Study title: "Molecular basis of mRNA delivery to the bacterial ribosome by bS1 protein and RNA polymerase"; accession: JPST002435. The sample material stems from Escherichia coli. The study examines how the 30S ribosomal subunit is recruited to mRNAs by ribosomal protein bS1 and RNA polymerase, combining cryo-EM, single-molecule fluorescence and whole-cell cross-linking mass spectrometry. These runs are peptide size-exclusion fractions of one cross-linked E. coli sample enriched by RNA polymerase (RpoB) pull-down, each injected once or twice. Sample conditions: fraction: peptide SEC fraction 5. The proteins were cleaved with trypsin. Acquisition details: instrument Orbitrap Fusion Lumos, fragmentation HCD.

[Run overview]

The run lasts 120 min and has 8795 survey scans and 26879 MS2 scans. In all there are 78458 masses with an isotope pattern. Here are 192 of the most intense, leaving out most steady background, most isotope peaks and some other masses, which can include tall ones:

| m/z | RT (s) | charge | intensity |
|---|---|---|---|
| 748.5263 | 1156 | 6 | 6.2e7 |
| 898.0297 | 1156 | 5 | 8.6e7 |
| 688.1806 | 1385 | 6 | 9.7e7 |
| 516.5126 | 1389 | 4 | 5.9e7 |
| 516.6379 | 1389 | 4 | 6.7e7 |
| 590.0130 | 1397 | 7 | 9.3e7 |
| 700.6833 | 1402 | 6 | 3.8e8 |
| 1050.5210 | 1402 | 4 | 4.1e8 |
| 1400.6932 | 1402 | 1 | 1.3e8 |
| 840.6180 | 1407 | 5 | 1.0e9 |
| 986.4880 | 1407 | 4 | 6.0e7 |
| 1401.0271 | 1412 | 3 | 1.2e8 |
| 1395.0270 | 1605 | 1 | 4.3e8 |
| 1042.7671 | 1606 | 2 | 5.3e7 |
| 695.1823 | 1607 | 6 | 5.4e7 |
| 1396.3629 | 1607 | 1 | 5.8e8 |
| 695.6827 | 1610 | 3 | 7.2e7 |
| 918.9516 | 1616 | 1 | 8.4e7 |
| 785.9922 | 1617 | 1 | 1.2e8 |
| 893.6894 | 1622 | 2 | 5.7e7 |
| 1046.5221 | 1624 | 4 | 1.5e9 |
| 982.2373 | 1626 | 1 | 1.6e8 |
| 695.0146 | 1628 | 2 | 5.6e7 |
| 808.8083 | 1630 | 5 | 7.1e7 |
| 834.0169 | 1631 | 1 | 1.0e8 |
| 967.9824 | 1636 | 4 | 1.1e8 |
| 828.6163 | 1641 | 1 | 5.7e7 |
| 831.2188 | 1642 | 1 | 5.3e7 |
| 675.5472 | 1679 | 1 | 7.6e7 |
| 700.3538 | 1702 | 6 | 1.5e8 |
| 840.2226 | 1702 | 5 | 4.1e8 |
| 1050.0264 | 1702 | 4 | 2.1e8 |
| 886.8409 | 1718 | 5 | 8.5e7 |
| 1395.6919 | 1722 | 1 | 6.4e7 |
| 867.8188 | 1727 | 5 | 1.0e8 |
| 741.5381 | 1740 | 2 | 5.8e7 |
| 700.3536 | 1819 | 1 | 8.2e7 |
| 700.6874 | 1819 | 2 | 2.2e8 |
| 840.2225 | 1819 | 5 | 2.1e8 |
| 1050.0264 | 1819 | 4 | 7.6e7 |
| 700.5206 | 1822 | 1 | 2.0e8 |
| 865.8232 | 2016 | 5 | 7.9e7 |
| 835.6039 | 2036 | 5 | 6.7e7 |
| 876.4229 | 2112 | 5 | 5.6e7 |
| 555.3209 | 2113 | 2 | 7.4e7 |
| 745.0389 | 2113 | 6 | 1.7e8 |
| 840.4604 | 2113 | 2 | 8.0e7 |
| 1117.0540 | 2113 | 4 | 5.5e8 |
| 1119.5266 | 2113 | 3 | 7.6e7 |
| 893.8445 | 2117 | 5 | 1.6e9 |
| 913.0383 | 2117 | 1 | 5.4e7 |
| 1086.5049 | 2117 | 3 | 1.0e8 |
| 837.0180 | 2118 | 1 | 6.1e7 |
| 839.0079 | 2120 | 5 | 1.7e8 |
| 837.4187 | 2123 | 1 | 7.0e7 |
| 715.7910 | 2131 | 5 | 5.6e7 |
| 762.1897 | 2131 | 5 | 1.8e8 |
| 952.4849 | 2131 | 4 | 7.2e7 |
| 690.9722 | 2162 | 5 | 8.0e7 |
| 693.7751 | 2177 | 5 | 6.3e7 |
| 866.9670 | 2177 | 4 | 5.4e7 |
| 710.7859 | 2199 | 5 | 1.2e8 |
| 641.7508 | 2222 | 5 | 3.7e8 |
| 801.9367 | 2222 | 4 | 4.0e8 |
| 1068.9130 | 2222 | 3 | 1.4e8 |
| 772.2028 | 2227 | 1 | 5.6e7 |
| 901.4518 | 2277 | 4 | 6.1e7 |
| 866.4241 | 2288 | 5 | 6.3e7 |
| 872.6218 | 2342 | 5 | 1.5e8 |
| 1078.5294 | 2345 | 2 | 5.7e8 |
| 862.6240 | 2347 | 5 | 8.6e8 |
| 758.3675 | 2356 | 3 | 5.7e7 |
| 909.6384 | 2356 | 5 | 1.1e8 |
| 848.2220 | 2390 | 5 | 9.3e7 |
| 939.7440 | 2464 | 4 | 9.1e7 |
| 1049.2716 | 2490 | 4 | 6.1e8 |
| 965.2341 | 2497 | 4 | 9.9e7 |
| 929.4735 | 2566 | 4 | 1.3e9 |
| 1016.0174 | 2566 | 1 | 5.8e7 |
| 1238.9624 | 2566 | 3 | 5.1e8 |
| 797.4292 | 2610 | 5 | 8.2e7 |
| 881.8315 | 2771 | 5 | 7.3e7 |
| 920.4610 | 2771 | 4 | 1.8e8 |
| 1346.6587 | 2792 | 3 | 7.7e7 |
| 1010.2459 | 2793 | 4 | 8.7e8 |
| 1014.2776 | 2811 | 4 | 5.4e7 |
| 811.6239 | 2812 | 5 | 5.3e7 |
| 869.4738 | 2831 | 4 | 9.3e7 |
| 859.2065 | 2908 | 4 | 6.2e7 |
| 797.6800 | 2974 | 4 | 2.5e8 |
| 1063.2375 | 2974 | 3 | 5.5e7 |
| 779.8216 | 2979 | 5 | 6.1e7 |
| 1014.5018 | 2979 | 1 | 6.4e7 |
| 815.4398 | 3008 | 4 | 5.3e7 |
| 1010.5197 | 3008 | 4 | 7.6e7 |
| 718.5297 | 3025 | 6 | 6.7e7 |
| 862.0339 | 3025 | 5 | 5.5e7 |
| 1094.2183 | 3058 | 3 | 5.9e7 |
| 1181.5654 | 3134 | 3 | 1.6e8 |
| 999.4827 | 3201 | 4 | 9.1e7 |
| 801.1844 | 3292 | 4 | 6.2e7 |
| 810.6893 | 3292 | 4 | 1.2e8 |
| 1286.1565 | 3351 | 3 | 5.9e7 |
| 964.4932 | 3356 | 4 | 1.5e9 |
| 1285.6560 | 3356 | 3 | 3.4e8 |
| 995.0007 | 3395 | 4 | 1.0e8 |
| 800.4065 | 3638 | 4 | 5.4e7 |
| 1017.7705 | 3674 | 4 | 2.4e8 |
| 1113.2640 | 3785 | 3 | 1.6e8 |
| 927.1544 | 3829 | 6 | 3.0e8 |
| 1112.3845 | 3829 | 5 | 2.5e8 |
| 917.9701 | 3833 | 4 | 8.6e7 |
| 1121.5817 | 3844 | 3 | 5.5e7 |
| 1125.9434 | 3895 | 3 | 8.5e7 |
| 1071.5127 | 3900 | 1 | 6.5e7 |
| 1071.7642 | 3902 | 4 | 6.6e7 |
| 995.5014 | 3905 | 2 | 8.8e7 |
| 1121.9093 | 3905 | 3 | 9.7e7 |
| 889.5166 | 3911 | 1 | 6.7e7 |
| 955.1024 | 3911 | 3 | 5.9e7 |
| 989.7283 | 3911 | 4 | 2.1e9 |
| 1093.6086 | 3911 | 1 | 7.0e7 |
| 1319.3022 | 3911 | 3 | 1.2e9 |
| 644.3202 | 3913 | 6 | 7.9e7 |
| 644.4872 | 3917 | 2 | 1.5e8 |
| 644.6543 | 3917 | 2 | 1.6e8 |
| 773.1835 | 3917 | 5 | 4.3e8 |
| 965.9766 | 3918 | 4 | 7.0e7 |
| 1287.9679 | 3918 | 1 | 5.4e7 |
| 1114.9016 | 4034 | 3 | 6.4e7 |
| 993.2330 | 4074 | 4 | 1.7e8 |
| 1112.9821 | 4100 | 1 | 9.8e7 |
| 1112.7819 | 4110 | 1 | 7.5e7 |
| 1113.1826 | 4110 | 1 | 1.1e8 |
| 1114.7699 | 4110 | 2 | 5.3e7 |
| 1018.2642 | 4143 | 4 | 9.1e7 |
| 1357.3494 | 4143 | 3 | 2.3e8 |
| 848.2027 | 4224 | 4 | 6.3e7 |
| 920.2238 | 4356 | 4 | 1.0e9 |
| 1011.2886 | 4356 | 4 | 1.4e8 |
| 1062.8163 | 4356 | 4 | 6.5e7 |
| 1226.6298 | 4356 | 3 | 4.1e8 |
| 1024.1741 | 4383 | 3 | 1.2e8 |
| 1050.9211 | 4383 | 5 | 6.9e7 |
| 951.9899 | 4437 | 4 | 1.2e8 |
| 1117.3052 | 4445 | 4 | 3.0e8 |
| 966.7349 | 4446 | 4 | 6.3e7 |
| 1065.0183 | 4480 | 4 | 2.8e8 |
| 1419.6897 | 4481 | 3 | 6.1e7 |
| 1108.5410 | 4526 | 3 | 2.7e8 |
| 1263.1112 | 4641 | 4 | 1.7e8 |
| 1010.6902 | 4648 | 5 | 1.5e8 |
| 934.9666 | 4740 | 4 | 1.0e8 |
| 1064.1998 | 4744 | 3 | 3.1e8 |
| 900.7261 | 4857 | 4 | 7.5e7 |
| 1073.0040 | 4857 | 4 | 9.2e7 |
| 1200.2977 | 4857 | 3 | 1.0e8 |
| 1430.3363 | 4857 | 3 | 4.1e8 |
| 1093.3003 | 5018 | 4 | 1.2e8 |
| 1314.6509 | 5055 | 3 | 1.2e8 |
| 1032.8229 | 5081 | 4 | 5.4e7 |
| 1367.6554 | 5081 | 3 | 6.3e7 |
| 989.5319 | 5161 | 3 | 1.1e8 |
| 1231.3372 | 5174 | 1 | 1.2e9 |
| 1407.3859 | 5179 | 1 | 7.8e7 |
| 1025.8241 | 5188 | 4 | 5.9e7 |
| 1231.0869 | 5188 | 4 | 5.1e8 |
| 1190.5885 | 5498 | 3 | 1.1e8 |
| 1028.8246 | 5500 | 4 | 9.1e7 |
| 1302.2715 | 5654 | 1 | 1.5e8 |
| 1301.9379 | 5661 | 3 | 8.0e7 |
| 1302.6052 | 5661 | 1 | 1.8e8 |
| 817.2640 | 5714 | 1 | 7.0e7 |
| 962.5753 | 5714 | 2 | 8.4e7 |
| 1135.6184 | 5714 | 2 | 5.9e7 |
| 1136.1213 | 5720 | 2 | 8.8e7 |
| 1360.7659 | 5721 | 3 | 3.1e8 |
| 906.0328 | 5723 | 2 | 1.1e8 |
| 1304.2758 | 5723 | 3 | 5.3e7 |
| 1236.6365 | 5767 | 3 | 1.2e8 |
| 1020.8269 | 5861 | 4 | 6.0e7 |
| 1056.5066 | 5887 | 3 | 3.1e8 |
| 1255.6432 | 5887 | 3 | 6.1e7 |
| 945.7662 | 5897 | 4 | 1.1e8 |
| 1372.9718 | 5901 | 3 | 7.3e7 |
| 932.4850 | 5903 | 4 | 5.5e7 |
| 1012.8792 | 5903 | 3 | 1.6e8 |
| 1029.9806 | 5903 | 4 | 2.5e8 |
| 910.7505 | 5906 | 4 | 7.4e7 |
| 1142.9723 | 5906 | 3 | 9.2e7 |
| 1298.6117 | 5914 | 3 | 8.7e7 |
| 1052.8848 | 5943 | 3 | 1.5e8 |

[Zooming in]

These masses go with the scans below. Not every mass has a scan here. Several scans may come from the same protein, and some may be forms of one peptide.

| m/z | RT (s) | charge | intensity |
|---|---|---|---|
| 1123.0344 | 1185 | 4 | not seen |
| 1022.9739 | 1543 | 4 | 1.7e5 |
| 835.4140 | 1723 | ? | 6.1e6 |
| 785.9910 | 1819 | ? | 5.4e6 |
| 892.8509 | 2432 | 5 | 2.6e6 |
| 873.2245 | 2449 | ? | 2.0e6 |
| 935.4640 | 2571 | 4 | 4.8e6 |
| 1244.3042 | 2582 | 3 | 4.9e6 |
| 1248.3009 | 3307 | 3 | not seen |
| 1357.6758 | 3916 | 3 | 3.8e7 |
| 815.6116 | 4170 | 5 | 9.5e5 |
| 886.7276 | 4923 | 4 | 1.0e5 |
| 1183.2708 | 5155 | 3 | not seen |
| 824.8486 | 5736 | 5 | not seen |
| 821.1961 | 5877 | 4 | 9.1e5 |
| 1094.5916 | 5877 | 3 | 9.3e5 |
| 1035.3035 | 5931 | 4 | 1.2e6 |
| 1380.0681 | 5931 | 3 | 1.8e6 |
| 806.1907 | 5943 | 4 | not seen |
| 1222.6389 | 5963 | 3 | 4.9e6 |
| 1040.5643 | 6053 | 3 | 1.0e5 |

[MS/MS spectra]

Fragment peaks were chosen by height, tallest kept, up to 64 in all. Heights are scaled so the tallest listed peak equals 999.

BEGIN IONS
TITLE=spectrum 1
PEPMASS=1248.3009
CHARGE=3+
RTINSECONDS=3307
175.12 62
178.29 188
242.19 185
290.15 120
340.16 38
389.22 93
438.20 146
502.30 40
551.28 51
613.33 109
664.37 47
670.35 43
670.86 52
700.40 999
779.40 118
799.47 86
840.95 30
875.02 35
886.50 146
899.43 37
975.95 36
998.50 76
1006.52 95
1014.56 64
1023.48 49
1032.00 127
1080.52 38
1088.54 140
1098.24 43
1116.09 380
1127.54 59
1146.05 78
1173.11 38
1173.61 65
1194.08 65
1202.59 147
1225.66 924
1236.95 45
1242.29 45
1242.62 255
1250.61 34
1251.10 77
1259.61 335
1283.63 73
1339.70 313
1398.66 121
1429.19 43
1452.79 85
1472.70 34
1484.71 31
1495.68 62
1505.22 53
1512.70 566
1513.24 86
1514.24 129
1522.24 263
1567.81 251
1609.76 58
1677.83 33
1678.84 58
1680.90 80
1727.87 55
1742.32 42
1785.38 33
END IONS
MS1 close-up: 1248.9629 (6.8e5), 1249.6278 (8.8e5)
Matched peaks: 175.12 y1 +R, 290.15 y2 +D, 389.22 y3 +V, 502.30 y4 +L, 700.40 y6 +PT, 799.47 y7 +V, 886.50 y8 +S, 1014.56 y9 +Q, 1225.66 y11 +PN, 613.33 y11(2+), 1339.70 y12 +N, 670.35 y12(2+), 1452.79 y13 +L, 1567.81 y14 +D, 1680.90 y15 +I, 840.95 y15(2+), 1116.09 y20(2+), 1173.11 y21(2+) +N, 899.43 b8, 998.50 b9 +V, 1127.54 b10 +E, 1283.63 b11 +K(fo), 1398.66 b12 +D, 1512.70 b13 +N, 1609.76 b14 +P, 1032.00 b18(2+), 1088.54 b19(2+) +I, 1146.05 b20(2+) +D, 1202.59 b21(2+) +L, 1259.61 b22(2+) +N, 1429.19 b25(2+) +PNQ, 1472.70 b26(2+) +S, 1522.24 b27(2+) +V, 1677.83 b30(2+) +PTL, 1785.38 y31-17(2+), 1495.68 b13-17, 1023.48 b18-17(2+), 1194.08 b21-17(2+), 1250.61 b22-18(2+), 1251.10 b22-17(2+), 1513.24 b27-18(2+), 1484.71 a13, 1242.29 precursor-18(3+), 1242.62 precursor-17(3+), 340.16 PNQ internal, 438.20 PPQD internal, 551.28 PPQDL internal, 664.37 PPQDLI internal, 670.86 y12(2+)+i, 1173.61 y21(2+)+i
Candidate: GVSFEIEHVEK(fo)DNPPQDLIDLNPNQSVPTLVDR
How sure: high, 90%
Protein: Stringent starvation protein A (sspA, P0ACA5)

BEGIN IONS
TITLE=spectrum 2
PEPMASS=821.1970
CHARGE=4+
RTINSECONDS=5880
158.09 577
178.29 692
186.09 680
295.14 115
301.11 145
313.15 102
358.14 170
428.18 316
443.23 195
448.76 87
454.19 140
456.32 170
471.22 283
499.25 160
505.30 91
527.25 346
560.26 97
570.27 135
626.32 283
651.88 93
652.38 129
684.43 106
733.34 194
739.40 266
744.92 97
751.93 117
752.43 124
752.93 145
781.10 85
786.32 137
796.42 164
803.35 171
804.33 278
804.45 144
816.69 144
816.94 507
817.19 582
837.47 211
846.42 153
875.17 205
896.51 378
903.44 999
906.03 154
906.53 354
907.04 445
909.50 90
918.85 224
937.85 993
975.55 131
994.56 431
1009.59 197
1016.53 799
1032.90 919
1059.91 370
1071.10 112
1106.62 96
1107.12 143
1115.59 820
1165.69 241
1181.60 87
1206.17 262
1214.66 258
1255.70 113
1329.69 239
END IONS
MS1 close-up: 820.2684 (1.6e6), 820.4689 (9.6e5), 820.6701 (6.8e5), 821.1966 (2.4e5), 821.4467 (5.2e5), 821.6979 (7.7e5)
Matched peaks: 456.32 y4, 684.43 y6 +VE, 896.51 y8 +PD, 448.76 y8(2+), 1009.59 y9 +L, 505.30 y9(2+), 1165.69 y11 +GV, 651.88 y12(2+) +H, 744.92 y13(2+) +W, 1071.10 y19(2+), 1106.62 y20(2+) +A, 1206.17 y22(2+) +AQ, 804.45 y22(3+), 1255.70 y23(2+) +V, 837.47 y23(3+), 875.17 y24(3+) +L, 918.85 y25(3+) +M, 937.85 y26(3+) +G, 975.55 y27(3+) +L, 994.56 y28(3+) +G, 1032.90 y29(3+) +D, 186.09 b2 +NA, 301.11 b3 +D, 358.14 b4 +G, 471.22 b5 +L, 454.19 b5-17, 158.09 a2, 443.23 a5, 816.69 precursor-18(4+), 816.94 precursor-17(4+), 652.38 y12(2+)+i, 817.19 precursor-17(4+)+i, 1107.12 y20(2+)+i
Candidate: NADGLGMLVAQAAHAFLLWHGVLPDVEPVIK
How sure: very high, 99%
Protein: Shikimate dehydrogenase (NADP(+)) (aroE, P15770)

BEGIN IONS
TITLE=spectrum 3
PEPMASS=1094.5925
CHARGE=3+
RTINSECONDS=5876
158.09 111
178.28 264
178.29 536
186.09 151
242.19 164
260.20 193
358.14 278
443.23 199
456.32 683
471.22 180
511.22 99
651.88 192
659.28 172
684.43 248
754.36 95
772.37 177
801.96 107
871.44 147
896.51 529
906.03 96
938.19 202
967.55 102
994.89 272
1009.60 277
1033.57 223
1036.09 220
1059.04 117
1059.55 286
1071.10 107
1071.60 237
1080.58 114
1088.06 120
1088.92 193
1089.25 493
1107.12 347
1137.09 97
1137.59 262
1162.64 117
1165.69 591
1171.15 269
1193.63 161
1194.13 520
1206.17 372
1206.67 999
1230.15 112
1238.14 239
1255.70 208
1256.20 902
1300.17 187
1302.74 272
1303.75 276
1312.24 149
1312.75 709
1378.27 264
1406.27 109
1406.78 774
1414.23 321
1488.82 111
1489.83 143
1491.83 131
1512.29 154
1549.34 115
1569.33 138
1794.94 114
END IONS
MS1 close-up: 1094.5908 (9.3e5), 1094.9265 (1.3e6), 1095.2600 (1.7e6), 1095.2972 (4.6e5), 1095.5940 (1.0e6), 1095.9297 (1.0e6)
The same neutral mass as scan 2, in a different charge state and at about the same time. Recurring here: scan 2's y6, y8, y9, y11, y12(2+), y19(2+), y22(2+) and y23(2+).
Matched peaks: 260.20 y2 +IK, 456.32 y4 +PV, 684.43 y6 +VE, 896.51 y8 +PD, 1009.60 y9 +L, 1165.69 y11 +GV, 1302.74 y12 +H, 651.88 y12(2+), 1488.82 y13 +W, 1071.10 y19(2+), 1206.17 y22(2+) +AQA, 1255.70 y23(2+) +V, 1312.24 y24(2+) +L, 1406.27 y26(2+) +GM, 186.09 b2 +NA, 358.14 b4 +DG, 471.22 b5 +L, 659.28 b7 +GM, 772.37 b8 +L, 871.44 b9 +V, 1059.04 b20(2+), 1137.09 b22(2+) +GV, 1193.63 b23(2+) +L, 242.19 y2-18, 511.22 b6-17, 754.36 b8-18, 158.09 a2, 443.23 a5, 1088.92 precursor-17(3+), 1059.55 b20(2+)+i, 1071.60 y19(2+)+i, 1089.25 precursor-17(3+)+i, 1206.67 y22(2+)+i, 1303.75 y12+i, 1489.83 y13+i
Candidate: NADGLGMLVAQAAHAFLLWHGVLPDVEPVIK
How sure: very high, 99%
Protein: Shikimate dehydrogenase (NADP(+)) (aroE, P15770)

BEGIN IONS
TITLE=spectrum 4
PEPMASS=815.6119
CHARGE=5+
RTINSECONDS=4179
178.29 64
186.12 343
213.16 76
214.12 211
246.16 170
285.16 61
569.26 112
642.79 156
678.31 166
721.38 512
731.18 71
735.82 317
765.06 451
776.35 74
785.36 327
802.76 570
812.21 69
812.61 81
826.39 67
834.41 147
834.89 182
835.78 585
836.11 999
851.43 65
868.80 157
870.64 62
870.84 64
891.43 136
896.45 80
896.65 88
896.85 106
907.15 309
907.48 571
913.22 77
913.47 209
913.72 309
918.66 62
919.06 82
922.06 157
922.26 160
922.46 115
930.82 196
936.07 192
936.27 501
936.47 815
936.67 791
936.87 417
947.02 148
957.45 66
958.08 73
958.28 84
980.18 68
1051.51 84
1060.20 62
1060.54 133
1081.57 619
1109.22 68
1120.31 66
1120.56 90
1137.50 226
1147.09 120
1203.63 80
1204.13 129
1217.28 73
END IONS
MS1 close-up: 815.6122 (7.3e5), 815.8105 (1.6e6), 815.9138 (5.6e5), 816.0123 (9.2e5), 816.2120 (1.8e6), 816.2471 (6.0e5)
Matched peaks: 246.16 y2 +AR, 851.43 y7, 1051.51 y9 +AE, 947.02 y16(2+), 1081.57 y19(2+) +PGD, 721.38 y19(3+), 1147.09 y20(2+) +M, 765.06 y20(3+), 1203.63 y21(2+) +L, 802.76 y21(3+), 835.78 y22(3+) +V, 868.80 y23(3+) +V, 907.15 y24(3+) +D, 930.82 y25(3+) +A, 834.41 b8, 1137.50 b11 +MGD, 569.26 b11(2+), 642.79 b12(2+) +F, 678.31 b13(2+) +A, 735.82 b14(2+) +D, 785.36 b15(2+) +V, 834.89 b16(2+) +V, 891.43 b17(2+) +L, 776.35 b15-18(2+), 812.21 precursor-17(5+), 213.16 VL internal, 836.11 y22(3+)+i, 907.48 y24(3+)+i, 1204.13 y21(2+)+i
Candidate: ATPHINAEMGDFADVVLMPGDPLRAKYIAETFLEDAR
How sure: high, 90%
Protein: Purine nucleoside phosphorylase DeoD-type (deoD, P0ABP9)

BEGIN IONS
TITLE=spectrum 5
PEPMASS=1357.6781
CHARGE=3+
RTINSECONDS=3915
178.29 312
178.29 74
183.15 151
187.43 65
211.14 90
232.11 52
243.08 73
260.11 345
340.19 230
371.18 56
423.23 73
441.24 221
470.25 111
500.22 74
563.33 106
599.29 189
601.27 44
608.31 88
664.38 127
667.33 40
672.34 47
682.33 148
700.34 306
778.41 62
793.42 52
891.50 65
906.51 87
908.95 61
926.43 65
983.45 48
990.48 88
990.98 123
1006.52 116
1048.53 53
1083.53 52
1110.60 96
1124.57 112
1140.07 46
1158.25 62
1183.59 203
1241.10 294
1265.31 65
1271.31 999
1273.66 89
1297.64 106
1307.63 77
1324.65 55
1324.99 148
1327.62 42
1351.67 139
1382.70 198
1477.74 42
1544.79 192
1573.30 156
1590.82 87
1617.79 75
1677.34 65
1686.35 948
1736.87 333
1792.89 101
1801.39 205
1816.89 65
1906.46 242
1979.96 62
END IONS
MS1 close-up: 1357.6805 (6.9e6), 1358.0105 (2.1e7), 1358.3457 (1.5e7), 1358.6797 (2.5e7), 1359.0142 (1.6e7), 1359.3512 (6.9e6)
Matched peaks: -
Candidate: no peptide assigned

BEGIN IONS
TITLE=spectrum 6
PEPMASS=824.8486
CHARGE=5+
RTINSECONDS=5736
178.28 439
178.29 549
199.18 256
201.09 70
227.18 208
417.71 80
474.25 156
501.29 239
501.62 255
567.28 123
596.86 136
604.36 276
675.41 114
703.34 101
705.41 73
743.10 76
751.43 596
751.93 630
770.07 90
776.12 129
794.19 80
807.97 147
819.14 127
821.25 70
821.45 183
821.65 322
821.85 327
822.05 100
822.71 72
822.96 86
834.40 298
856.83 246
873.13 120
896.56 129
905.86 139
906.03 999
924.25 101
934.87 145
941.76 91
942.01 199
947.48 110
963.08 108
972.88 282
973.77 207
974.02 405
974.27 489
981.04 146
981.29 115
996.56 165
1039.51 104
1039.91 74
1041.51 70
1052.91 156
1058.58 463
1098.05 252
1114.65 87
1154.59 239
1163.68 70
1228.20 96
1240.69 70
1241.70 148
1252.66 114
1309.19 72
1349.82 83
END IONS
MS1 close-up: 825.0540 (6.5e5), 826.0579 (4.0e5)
Matched peaks: 896.56 y8, 1349.82 y12, 675.41 y12(2+), 705.41 y19(3+), 743.10 y20(3+) +L, 1163.68 y21(2+) +V, 776.12 y21(3+), 1228.20 y22(2+) +E, 819.14 y22(3+), 856.83 y23(3+) +L, 905.86 y24(3+) +F, 934.87 y25(3+) +S, 972.88 y26(3+) +N, 996.56 y27(3+) +A, 1058.58 y29(3+) +GE, 201.09 b2 +AE, 834.40 b7, 417.71 b7(2+), 947.48 b8 +L, 474.25 b8(2+), 567.28 b10(2+) +GE, 703.34 b13(2+) +ANS, 821.25 precursor-18(5+), 821.45 precursor-17(5+), 821.65 precursor-17(5+)+i, 821.85 precursor-17(5+)+2i, 822.05 precursor-17(5+)+3i
Candidate: AEYKDNLLGEANSFLEVLEQVSHLAPLDKPVLIIGER
How sure: high, 90%
Protein: Psp operon transcriptional activator (pspF, P37344)

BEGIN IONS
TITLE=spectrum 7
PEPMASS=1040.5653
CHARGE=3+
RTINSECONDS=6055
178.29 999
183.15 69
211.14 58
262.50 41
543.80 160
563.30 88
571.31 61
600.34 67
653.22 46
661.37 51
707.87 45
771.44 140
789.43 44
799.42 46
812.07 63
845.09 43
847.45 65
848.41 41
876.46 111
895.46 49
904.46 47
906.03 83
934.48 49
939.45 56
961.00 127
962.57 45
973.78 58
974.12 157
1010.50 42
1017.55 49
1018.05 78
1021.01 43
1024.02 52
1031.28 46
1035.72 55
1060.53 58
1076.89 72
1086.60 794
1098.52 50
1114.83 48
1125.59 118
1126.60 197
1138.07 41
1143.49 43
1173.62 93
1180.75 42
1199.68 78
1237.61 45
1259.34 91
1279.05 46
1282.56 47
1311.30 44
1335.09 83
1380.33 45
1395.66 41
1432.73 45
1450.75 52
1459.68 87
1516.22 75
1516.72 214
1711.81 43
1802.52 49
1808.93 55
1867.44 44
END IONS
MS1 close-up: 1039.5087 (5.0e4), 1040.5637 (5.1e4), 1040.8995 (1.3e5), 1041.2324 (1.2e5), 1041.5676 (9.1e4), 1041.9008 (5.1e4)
Matched peaks: 661.37 y5, 789.43 y6 +Q, 876.46 y7 +S, 1086.60 y9 +PL, 543.80 y9(2+), 1199.68 y10 +I, 600.34 y10(2+), 571.31 b5, 799.42 b7 +LD, 1060.53 b9 +NF, 1173.62 b10 +L, 1432.73 b13 +TTG, 895.46 b8-18
Candidate: IDTLQLDNFLTTGFLDIIPLSQPLEFR
How sure: high, 90%
Protein: Probable DNA endonuclease SmrA (smrA, P76053)

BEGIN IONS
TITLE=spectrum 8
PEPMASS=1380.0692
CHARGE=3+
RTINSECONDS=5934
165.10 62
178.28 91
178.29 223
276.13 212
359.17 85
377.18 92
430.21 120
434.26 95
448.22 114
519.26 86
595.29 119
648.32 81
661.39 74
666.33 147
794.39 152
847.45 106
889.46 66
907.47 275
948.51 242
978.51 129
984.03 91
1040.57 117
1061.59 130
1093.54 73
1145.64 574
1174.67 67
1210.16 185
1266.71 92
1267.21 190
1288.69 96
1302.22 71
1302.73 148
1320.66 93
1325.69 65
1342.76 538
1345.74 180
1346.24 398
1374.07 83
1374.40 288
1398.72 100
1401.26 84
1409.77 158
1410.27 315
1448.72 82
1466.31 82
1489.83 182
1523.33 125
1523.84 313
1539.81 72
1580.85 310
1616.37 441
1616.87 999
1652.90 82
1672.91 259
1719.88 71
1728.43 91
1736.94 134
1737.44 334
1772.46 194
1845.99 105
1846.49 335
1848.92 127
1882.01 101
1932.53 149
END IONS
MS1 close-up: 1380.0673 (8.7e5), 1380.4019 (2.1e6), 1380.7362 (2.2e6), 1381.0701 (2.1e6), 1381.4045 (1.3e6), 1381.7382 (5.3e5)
Matched peaks: 434.26 y4, 661.39 y6 +QV, 847.45 y8 +GE, 948.51 y9 +T, 1061.59 y10 +L, 1174.67 y11 +L, 1342.76 y13 +PA, 1489.83 y14 +F, 1652.90 y15 +Y, 984.03 y18(2+) +ADK, 1040.57 y19(2+) +L, 1145.64 y21(2+) +PI, 1210.16 y22(2+) +E, 1266.71 y23(2+) +L, 1302.22 y24(2+) +A, 1345.74 y25(2+) +S, 1409.77 y26(2+) +Q, 1466.31 y27(2+) +L, 1523.33 y28(2+) +N, 1580.85 y29(2+) +D, 1616.37 y30(2+) +A, 1672.91 y31(2+) +L, 1736.94 y32(2+) +Q, 1772.46 y33(2+) +A, 1845.99 y34(2+) +F, 276.13 b2 +FQ, 377.18 b3 +T, 448.22 b4 +A, 595.29 b5 +F, 666.33 b6 +A, 794.39 b7 +Q, 907.47 b8 +L, 978.51 b9 +A, 1093.54 b10 +D, 1320.66 b12 +NL, 1448.72 b13 +Q, 1719.88 b16 +SAL, 1848.92 b17 +E, 1398.72 b25(2+), 1401.26 y26-17(2+), 1728.43 y32-17(2+), 359.17 b3-18, 430.21 b4-18, 648.32 b6-18, 889.46 b8-18, 1374.07 precursor-18(3+), 1374.40 precursor-17(3+), 1267.21 y23(2+)+i, 1302.73 y24(2+)+i, 1346.24 y25(2+)+i, 1410.27 y26(2+)+i, 1523.84 y28(2+)+i, 1616.87 y30(2+)+i, 1737.44 y32(2+)+i, 1846.49 y34(2+)+i
Candidate: FQTAFAQLADNLQSALEPILADKYFPALLTGEQVSSLK
How sure: very high, 99%
Protein: Cytidine deaminase (cdd, P0ABF6)

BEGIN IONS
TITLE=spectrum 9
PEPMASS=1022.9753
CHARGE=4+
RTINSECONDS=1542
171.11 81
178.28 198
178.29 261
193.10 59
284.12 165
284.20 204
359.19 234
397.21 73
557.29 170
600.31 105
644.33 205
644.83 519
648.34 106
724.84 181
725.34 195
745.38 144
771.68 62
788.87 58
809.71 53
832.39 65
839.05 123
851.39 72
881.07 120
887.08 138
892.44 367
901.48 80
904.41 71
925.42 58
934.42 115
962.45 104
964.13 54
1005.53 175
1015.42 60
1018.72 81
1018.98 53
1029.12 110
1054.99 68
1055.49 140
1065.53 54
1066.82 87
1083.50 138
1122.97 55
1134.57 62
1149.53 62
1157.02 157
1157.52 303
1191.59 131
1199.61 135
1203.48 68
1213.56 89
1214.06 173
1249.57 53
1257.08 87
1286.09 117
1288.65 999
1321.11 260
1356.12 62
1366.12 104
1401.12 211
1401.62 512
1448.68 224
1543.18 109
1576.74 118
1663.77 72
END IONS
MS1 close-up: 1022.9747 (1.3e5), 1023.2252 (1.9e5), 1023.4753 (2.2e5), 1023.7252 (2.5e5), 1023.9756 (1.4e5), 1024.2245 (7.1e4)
Matched peaks: 359.19 y3 +PDK, 557.29 y5 +PT, 644.33 y6 +S, 745.38 y7 +T, 892.44 y8 +F, 1005.53 y9 +I, 1134.57 y10 +E, 1191.59 y11 +G, 1288.65 y12 +P, 644.83 y12(2+), 1448.68 y13 +C(cam), 724.84 y13(2+), 1576.74 y15 +GA, 788.87 y15(2+), 1663.77 y16 +S, 832.39 y16(2+), 171.11 b2 +VA, 284.20 b3 +L, 1065.53 b12, 962.45 b19(2+), 1054.99 b21(2+) +GQ, 1083.50 b22(2+) +G, 1157.02 b23(2+) +M(ox), 771.68 b23(3+), 1213.56 b24(2+) +L, 1257.08 b25(2+) +S, 1321.11 b27(2+) +GA, 881.07 b27(3+), 1401.12 b28(2+) +C(cam), 934.42 b28(3+), 1018.72 precursor-17(4+), 284.12 PGE internal, 397.21 PGEI internal, 725.34 y13(2+)+i, 1018.98 precursor-17(4+)+i, 1055.49 b21(2+)+i, 1157.52 b23(2+)+i, 1214.06 b24(2+)+i, 1401.62 b28(2+)+i
Candidate: VALLSGGGSGHEPMHC(cam)GYIGQGM(ox)LSGAC(cam)PGEIFTSPTPDK
How sure: high, 90%
Protein: PEP-dependent dihydroxyacetone kinase, dihydroxyacetone-binding subunit DhaK (dhaK, P76015)

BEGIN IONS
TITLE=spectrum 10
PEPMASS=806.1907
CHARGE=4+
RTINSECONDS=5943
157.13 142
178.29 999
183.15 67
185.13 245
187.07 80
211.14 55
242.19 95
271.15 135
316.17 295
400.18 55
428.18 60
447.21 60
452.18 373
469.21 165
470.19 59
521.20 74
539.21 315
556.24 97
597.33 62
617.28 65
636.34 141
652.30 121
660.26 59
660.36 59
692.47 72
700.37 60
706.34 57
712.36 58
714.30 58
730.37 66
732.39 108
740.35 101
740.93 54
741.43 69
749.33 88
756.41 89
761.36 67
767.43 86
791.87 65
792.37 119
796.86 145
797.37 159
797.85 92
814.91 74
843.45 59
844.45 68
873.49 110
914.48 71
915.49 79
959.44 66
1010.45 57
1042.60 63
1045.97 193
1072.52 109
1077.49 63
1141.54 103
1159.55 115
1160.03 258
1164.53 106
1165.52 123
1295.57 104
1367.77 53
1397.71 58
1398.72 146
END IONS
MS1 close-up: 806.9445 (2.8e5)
Matched peaks: 732.39 y6, 636.34 y11(2+), 814.91 y14(2+) +LDE, 1042.60 b10, 1367.77 b13 +PDI
Candidate: VLLAQALFADPDILLLDEPTNNLDIDTIR
How sure: low, 60%
Protein: Probable ATP-binding protein YbiT (ybiT, P0A9U5), if the peptide is right

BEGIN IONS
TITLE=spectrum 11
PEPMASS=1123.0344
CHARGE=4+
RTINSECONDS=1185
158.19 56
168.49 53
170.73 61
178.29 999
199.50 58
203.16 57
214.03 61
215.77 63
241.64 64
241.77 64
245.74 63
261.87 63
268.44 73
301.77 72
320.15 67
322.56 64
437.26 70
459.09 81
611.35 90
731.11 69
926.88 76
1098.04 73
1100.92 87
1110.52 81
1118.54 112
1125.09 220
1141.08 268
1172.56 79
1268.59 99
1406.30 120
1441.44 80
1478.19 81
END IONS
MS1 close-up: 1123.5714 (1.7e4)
Matched peaks: -
Candidate: no reliable match

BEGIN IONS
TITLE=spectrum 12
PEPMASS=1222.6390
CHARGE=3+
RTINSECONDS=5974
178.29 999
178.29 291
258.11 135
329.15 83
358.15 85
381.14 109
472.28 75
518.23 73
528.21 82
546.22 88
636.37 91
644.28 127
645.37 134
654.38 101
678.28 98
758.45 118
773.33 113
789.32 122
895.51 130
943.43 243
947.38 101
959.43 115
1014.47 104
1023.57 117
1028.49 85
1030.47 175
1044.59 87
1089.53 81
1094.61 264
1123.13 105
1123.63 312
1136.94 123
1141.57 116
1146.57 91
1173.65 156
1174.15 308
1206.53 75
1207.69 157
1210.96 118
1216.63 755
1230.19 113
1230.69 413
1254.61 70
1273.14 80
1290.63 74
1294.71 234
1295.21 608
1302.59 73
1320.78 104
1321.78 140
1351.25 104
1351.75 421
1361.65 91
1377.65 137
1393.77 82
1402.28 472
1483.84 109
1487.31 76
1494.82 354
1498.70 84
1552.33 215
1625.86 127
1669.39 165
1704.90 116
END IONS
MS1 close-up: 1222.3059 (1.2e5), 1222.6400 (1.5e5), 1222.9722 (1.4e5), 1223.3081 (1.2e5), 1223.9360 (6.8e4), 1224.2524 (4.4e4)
Matched peaks: 645.37 y6, 758.45 y7 +L, 895.51 y8 +H, 1023.57 y9 +Q, 1094.61 y10 +A, 1207.69 y11 +L, 1320.78 y12 +L, 1483.84 y13 +Y, 1123.13 y20(2+), 1173.65 y21(2+) +T, 1230.19 y22(2+) +L, 1294.71 y23(2+) +E, 1351.25 y24(2+) +L, 1494.82 y27(2+) +GQ(deam)T, 1552.33 y28(2+) +D, 1625.86 y29(2+) +F, 1669.39 y30(2+) +S, 1704.90 y31(2+) +A, 1136.94 y31(3+), 258.11 b2 +QE, 329.15 b3 +A, 678.28 b6 +SFD, 546.22 b5-17, 947.38 b9-18, 1302.59 b12-18, 1216.63 precursor-18(3+), 1174.15 y21(2+)+i, 1295.21 y23(2+)+i, 1321.78 y12+i
Candidate: QEASFDGQ(deam)TLELTGTEFTLLYLLAQHLGQVVSR
How sure: low, 45%
Lower-ranked matches: QEASFDGQTLELTGTEFTLLYLLAQHLGQVVSR at M+1 (very low, 10%)
Either deamidation, or the instrument picked a heavier isotope.
Protein: Transcriptional regulatory protein CpxR (cpxR, P0AE89), if the peptide is right

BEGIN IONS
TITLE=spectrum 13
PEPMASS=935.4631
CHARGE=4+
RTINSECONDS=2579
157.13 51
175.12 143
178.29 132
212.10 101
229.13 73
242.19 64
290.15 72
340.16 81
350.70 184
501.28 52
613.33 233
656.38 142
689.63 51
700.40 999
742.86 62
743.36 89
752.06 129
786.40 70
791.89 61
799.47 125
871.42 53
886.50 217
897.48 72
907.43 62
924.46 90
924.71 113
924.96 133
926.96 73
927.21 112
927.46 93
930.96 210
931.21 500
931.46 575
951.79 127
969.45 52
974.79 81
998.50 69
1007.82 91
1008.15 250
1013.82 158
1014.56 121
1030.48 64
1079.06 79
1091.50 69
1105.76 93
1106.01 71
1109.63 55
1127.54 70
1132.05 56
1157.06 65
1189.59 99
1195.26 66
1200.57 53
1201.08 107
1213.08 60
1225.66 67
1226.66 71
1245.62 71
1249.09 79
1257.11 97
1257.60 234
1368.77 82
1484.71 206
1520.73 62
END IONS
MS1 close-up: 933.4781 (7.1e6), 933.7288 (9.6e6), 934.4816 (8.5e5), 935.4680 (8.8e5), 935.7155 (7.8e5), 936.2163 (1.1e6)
Matched peaks: 175.12 y1 +R, 290.15 y2 +D, 700.40 y6, 350.70 y6(2+), 799.47 y7 +V, 886.50 y8 +S, 1014.56 y9 +Q, 1225.66 y11 +PN, 613.33 y11(2+), 998.50 b9, 1127.54 b10 +E, 1484.71 b13 +KDN, 742.86 b13(2+), 1200.57 b21(2+), 1257.60 b22(2+) +N, 951.79 b25(3+) +PNQ, 1013.82 b27(3+) +SV, 1249.09 b22-17(2+), 930.96 precursor-18(4+), 931.21 precursor-17(4+), 212.10 NP internal, 340.16 PNQ internal, 743.36 b13(2+)+i, 931.46 precursor-17(4+)+i, 1201.08 b21(2+)+i, 1226.66 y11+i
Candidate: GVSFEIEHVEKDNPPQDLIDLNPNQSVPTLVDR and an aluminium ion in place of three protons (+23.958 Da), position not fixed by the fragments
How sure: low, 40%
Protein: Stringent starvation protein A (sspA, P0ACA5), if the peptide is right

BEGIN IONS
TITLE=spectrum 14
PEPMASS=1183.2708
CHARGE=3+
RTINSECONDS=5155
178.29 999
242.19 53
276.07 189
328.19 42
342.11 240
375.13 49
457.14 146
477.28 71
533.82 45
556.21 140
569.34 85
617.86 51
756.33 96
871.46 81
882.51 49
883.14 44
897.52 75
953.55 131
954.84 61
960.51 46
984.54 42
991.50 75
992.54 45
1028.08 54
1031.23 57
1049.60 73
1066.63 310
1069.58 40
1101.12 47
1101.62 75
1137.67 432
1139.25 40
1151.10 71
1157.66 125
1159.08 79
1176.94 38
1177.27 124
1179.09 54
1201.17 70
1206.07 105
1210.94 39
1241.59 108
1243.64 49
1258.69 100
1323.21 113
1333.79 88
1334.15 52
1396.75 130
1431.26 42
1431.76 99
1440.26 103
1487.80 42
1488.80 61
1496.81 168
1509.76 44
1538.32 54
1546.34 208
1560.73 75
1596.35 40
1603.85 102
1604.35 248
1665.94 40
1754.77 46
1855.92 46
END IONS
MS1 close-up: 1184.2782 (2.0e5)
Matched peaks: 342.11 y2 +C(cam)Y, 457.14 y3 +D, 556.21 y4 +V, 756.33 y6 +SL, 1754.77 y14, 1206.07 y20(2+), 1241.59 y21(2+) +A, 882.51 b7, 953.55 b8 +A, 477.28 b8(2+), 1066.63 b9 +I, 533.82 b9(2+), 1137.67 b10 +A, 569.34 b10(2+), 617.86 b11(2+) +P, 1333.79 b12 +V, 1665.94 b15 +FGQ, 897.52 b16(2+) +K, 1101.12 b19(2+) +PYF, 1157.66 b20(2+) +L, 1201.17 b21(2+) +S, 1258.69 b22(2+) +D, 1323.21 b23(2+) +E, 1396.75 b24(2+) +F, 1440.26 b25(2+) +S, 1496.81 b26(2+) +L, 1546.34 b27(2+) +V, 1603.85 b28(2+) +D, 1049.60 b9-17, 1431.26 b25-18(2+), 1487.80 b26-18(2+), 1177.27 precursor-18(3+), 276.07 DC(cam) internal, 328.19 LVD internal, 375.13 VDC(cam) internal, 1101.62 b19(2+)+i, 1431.76 b25-18(2+)+i, 1604.35 b28(2+)+i
Candidate: QLREELLAIAPVFGQKPYFLSDEFSLVDC(cam)Y
How sure: very high, 98%
Protein: Stringent starvation protein A (sspA, P0ACA5)

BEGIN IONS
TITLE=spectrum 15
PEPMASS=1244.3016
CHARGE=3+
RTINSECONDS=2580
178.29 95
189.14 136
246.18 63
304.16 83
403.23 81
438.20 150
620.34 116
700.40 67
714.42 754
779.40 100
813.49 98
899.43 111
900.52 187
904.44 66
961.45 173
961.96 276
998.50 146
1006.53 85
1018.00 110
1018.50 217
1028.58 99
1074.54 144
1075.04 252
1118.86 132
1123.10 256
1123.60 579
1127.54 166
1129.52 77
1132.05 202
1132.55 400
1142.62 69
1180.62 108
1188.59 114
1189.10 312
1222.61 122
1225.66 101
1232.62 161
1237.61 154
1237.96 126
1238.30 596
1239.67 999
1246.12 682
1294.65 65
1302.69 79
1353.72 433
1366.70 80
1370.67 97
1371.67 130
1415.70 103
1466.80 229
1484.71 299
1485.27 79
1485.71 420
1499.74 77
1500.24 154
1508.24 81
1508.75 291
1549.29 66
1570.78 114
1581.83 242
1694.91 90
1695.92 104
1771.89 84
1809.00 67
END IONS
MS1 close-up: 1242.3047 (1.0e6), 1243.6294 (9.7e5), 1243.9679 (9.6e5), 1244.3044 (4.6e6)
Matched peaks: -
Candidate: no confident match

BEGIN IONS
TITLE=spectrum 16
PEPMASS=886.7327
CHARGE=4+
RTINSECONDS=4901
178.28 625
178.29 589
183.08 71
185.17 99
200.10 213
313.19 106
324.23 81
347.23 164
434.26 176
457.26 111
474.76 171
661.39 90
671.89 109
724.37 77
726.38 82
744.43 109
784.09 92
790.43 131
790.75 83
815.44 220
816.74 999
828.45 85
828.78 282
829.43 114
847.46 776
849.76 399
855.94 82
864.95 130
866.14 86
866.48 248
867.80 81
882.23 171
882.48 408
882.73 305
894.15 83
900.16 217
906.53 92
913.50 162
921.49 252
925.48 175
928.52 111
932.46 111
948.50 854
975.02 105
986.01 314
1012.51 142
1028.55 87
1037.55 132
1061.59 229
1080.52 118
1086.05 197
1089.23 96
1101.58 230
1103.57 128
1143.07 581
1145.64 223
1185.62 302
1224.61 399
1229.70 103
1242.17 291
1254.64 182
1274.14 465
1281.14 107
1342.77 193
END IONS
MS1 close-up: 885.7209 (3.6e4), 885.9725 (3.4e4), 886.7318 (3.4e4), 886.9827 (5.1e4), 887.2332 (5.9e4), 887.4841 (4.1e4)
Compared with scan 8, this peptide measures about 594.28 Da lighter. The peaks in common include that scan's y4, y6, y8, y9, y10, y13 and y21(2+). Shifted by that mass, divided by the ion's charge: that scan's b7 to 200.10 (b2 here), b8 to 313.19 (b3 here), b12 to 726.38 (b7 here), b17 to 1254.64 (b12 here), b25(2+) to 1101.58 (b20(2+) here).
Matched peaks: 347.23 y3 +SLK, 434.26 y4 +S, 661.39 y6 +QV, 790.43 y7 +E, 847.46 y8 +G, 948.50 y9 +T, 474.76 y9(2+), 1061.59 y10 +L, 1342.77 y13 +PAL, 671.89 y13(2+), 1145.64 y21(2+), 200.10 b2 +AQ, 313.19 b3 +L, 726.38 b7, 1012.51 b10 +QSA, 1254.64 b12 +LE, 1101.58 b20(2+), 1185.62 b22(2+) +PA, 1242.17 b23(2+) +L, 975.02 y18-18(2+), 183.08 b2-17, 882.23 precursor-18(4+), 882.48 precursor-17(4+), 324.23 PIL internal, 882.73 precursor-17(4+)+i
Candidate: AQLADNLQSALEPILADKYFPALLTGEQVSSLK
How sure: high, 90%
Protein: Cytidine deaminase (cdd, P0ABF6)

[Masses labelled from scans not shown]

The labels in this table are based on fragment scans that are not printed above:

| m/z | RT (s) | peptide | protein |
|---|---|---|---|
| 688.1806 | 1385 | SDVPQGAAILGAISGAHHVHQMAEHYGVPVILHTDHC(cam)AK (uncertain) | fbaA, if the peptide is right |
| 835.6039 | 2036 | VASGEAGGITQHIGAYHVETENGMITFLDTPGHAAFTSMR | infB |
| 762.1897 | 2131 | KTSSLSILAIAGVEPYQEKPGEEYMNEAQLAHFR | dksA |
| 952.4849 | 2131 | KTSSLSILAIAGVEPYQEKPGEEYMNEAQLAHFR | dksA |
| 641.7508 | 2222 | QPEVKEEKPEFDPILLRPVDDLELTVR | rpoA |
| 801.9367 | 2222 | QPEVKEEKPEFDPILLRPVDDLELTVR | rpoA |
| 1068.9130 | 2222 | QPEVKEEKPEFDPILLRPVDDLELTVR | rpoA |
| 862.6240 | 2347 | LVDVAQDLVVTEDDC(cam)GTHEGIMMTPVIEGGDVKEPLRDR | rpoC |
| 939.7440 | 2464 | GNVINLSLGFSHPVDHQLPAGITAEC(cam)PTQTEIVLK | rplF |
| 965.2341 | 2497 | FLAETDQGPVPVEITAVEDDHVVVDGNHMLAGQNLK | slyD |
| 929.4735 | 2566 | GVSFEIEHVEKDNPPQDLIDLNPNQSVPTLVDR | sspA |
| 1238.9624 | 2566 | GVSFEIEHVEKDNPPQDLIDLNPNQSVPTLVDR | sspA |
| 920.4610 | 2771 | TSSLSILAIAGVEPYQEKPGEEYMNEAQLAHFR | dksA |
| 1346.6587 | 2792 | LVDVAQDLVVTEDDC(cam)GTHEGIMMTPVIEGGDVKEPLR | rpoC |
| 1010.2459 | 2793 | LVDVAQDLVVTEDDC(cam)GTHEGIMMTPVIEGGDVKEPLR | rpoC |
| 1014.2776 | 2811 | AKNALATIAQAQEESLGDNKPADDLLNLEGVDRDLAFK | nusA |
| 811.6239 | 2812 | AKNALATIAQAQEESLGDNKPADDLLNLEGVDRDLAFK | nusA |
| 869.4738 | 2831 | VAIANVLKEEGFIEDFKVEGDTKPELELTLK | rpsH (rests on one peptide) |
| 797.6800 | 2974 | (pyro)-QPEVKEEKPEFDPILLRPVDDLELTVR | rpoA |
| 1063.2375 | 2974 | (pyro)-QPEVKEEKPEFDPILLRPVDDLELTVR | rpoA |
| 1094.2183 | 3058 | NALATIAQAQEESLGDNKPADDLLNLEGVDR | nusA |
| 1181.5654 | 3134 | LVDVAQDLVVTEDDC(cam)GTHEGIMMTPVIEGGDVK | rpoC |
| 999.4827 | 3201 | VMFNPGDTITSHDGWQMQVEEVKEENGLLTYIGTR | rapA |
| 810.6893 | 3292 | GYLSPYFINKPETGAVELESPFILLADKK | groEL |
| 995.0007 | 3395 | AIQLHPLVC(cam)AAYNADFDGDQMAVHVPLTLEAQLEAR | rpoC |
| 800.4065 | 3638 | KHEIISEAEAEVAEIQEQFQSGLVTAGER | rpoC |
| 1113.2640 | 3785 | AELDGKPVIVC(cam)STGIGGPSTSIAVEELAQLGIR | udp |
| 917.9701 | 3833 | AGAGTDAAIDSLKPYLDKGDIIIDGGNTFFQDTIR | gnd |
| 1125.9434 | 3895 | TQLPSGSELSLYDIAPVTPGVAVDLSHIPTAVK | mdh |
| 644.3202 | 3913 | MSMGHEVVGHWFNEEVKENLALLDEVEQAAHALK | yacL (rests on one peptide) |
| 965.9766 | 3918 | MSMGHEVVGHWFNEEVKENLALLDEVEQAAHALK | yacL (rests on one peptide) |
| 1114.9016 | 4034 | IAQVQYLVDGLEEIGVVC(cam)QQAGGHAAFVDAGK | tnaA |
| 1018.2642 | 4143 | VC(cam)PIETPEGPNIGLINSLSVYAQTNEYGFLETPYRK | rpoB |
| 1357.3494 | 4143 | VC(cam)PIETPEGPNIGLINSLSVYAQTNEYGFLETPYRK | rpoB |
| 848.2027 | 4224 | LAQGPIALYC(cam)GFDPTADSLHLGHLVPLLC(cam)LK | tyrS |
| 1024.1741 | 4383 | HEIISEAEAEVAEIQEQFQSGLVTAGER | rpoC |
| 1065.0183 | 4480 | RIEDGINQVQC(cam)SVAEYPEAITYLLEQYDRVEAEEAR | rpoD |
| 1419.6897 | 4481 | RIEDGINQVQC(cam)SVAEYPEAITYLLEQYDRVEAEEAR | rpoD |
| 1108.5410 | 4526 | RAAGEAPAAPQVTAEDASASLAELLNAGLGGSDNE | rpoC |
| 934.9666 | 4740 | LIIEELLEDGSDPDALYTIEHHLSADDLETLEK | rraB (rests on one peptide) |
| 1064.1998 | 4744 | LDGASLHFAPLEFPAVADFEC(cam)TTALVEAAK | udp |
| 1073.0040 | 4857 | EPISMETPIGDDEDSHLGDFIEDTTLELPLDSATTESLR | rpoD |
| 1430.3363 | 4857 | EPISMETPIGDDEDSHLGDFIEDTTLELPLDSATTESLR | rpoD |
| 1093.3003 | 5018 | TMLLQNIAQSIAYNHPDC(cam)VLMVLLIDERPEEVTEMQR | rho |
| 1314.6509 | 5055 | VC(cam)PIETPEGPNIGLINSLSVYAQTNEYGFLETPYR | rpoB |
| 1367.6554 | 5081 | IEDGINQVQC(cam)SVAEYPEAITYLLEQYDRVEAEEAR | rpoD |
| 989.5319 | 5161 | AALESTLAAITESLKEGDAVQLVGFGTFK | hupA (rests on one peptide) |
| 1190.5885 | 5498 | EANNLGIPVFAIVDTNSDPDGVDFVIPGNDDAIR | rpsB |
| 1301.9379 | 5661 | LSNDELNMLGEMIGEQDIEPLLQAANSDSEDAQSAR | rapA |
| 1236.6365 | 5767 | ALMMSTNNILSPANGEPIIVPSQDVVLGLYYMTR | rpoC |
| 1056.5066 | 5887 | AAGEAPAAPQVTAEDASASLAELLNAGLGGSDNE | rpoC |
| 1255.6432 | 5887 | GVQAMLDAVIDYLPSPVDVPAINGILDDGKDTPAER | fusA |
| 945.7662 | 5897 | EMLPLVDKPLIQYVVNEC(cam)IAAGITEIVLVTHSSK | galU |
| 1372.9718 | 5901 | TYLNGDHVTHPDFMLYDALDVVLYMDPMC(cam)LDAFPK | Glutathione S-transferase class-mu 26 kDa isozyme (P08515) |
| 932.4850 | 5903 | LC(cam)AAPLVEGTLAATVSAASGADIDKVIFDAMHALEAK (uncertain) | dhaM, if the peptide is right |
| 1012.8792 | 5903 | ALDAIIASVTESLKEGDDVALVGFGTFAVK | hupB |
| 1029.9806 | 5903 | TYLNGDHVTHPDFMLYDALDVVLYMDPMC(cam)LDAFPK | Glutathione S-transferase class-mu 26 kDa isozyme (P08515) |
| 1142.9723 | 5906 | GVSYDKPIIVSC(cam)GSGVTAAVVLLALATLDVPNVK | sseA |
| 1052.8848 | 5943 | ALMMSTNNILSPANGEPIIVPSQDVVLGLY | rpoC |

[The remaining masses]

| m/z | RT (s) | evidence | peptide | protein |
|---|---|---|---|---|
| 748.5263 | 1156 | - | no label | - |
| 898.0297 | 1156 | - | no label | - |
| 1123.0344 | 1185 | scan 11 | no label | - |
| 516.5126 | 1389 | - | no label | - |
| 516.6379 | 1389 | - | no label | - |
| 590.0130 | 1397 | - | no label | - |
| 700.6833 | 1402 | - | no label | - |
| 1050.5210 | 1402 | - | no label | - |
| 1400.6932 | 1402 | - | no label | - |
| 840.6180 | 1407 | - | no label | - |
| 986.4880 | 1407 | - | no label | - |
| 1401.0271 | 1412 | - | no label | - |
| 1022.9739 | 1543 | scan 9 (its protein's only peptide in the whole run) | VALLSGGGSGHEPMHC(cam)GYIGQGM(ox)LSGAC(cam)PGEIFTSPTPDK | dhaK (rests on one peptide) |
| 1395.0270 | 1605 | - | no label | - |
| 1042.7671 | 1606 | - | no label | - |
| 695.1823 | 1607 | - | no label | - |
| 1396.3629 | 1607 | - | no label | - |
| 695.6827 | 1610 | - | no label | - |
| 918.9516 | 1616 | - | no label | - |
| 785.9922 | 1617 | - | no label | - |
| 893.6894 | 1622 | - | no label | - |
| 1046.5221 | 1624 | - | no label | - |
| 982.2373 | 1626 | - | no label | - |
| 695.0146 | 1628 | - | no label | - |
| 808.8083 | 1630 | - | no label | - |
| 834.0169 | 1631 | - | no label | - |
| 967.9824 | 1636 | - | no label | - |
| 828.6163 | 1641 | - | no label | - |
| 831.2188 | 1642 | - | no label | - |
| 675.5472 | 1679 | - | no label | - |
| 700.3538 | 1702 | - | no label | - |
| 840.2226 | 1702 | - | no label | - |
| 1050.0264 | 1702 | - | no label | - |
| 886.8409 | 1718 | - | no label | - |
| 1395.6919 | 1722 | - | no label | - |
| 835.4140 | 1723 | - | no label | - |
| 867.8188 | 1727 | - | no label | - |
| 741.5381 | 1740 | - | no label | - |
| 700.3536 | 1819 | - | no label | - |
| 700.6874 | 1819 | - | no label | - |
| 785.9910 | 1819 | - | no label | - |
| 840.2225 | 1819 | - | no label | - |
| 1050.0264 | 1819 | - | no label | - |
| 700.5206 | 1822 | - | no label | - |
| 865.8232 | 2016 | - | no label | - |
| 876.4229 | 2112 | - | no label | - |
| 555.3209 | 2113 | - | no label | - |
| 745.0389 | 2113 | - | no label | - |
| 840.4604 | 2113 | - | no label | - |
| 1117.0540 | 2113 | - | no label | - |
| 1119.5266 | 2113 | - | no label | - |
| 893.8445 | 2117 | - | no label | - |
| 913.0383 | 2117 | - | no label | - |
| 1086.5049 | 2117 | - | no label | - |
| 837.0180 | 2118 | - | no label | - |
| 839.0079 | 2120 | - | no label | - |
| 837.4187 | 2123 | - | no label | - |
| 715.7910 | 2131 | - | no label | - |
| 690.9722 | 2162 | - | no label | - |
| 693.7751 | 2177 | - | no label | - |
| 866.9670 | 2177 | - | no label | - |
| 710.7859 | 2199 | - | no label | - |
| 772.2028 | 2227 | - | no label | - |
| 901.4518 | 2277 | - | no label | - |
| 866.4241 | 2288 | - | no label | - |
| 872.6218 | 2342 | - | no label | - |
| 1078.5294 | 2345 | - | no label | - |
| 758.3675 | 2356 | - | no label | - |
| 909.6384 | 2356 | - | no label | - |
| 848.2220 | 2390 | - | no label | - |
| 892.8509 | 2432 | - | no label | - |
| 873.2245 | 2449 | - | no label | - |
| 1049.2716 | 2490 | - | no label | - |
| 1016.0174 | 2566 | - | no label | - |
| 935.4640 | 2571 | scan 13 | GVSFEIEHVEKDNPPQDLIDLNPNQSVPTLVDR plus an aluminium ion in place of three protons (+23.958 Da), site not determined (only a guess) | sspA, if the peptide is right |
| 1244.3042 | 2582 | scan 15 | no label | - |
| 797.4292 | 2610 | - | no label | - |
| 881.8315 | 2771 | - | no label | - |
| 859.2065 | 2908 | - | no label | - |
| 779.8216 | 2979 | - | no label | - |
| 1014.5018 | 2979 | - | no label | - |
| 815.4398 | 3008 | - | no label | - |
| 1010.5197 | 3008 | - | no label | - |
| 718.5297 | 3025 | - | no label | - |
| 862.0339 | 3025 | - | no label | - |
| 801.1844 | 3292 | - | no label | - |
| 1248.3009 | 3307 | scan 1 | GVSFEIEHVEK(fo)DNPPQDLIDLNPNQSVPTLVDR | sspA |
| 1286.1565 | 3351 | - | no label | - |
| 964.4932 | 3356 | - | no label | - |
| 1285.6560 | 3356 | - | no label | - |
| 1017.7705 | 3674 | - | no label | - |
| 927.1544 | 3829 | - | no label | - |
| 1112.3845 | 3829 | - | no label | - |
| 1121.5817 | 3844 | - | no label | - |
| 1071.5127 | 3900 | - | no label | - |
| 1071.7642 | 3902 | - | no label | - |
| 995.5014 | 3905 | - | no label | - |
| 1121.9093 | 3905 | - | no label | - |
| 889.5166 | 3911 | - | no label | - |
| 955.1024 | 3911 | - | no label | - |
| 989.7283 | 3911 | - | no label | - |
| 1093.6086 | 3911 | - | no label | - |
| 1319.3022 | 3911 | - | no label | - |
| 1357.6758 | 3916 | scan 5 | no label | - |
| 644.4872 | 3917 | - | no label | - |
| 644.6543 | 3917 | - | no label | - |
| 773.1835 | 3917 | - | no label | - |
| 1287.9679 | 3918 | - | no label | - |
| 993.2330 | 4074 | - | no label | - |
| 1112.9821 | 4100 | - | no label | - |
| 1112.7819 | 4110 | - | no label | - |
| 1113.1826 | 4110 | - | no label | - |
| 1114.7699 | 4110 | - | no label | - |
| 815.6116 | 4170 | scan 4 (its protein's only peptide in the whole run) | ATPHINAEMGDFADVVLMPGDPLRAKYIAETFLEDAR | deoD (rests on one peptide) |
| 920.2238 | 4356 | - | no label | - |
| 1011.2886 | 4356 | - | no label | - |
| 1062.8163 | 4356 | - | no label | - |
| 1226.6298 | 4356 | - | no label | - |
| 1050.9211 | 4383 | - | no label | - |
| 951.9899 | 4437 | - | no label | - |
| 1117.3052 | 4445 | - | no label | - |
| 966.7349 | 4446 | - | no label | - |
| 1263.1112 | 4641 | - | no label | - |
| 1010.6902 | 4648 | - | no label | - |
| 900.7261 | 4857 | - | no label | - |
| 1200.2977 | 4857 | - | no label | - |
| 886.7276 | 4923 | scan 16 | AQLADNLQSALEPILADKYFPALLTGEQVSSLK | cdd |
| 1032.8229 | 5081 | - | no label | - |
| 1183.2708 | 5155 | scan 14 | QLREELLAIAPVFGQKPYFLSDEFSLVDC(cam)Y | sspA |
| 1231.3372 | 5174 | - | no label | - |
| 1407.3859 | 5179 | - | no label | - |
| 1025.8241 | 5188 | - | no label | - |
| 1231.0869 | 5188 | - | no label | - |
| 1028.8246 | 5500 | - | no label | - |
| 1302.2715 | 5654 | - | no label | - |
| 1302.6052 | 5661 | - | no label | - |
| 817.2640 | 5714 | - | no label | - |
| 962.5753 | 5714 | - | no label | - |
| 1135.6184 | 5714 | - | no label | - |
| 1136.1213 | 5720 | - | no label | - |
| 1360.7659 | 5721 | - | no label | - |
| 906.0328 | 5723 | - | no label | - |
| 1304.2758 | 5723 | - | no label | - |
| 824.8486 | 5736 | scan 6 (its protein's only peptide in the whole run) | AEYKDNLLGEANSFLEVLEQVSHLAPLDKPVLIIGER | pspF (rests on one peptide) |
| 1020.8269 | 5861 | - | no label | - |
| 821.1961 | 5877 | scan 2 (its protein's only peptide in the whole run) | NADGLGMLVAQAAHAFLLWHGVLPDVEPVIK | aroE (rests on one peptide) |
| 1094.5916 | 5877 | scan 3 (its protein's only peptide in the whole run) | NADGLGMLVAQAAHAFLLWHGVLPDVEPVIK | aroE (rests on one peptide) |
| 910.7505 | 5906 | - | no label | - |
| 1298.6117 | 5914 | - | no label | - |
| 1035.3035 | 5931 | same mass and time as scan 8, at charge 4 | FQTAFAQLADNLQSALEPILADKYFPALLTGEQVSSLK | cdd |
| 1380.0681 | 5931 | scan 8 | FQTAFAQLADNLQSALEPILADKYFPALLTGEQVSSLK | cdd |
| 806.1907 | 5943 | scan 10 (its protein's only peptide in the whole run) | VLLAQALFADPDILLLDEPTNNLDIDTIR (uncertain) | ybiT, if the peptide is right (rests on one peptide) |
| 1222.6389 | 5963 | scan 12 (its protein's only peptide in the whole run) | QEASFDGQ(deam)TLELTGTEFTLLYLLAQHLGQVVSR (only a guess) | cpxR, if the peptide is right (rests on one peptide) |
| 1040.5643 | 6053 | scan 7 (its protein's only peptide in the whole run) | IDTLQLDNFLTTGFLDIIPLSQPLEFR | smrA (rests on one peptide) |

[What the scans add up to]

- Scans 1 and 14: 2 peptides of Stringent starvation protein A (sspA, P0ACA5). These scans cover residues 33-65 and 131-160 of its 212 residues. Scan 13 may belong here too.
- Scans 8 and 16: 2 peptides of Cytidine deaminase (cdd, P0ABF6). These scans cover residues 5-42 of its 294 residues.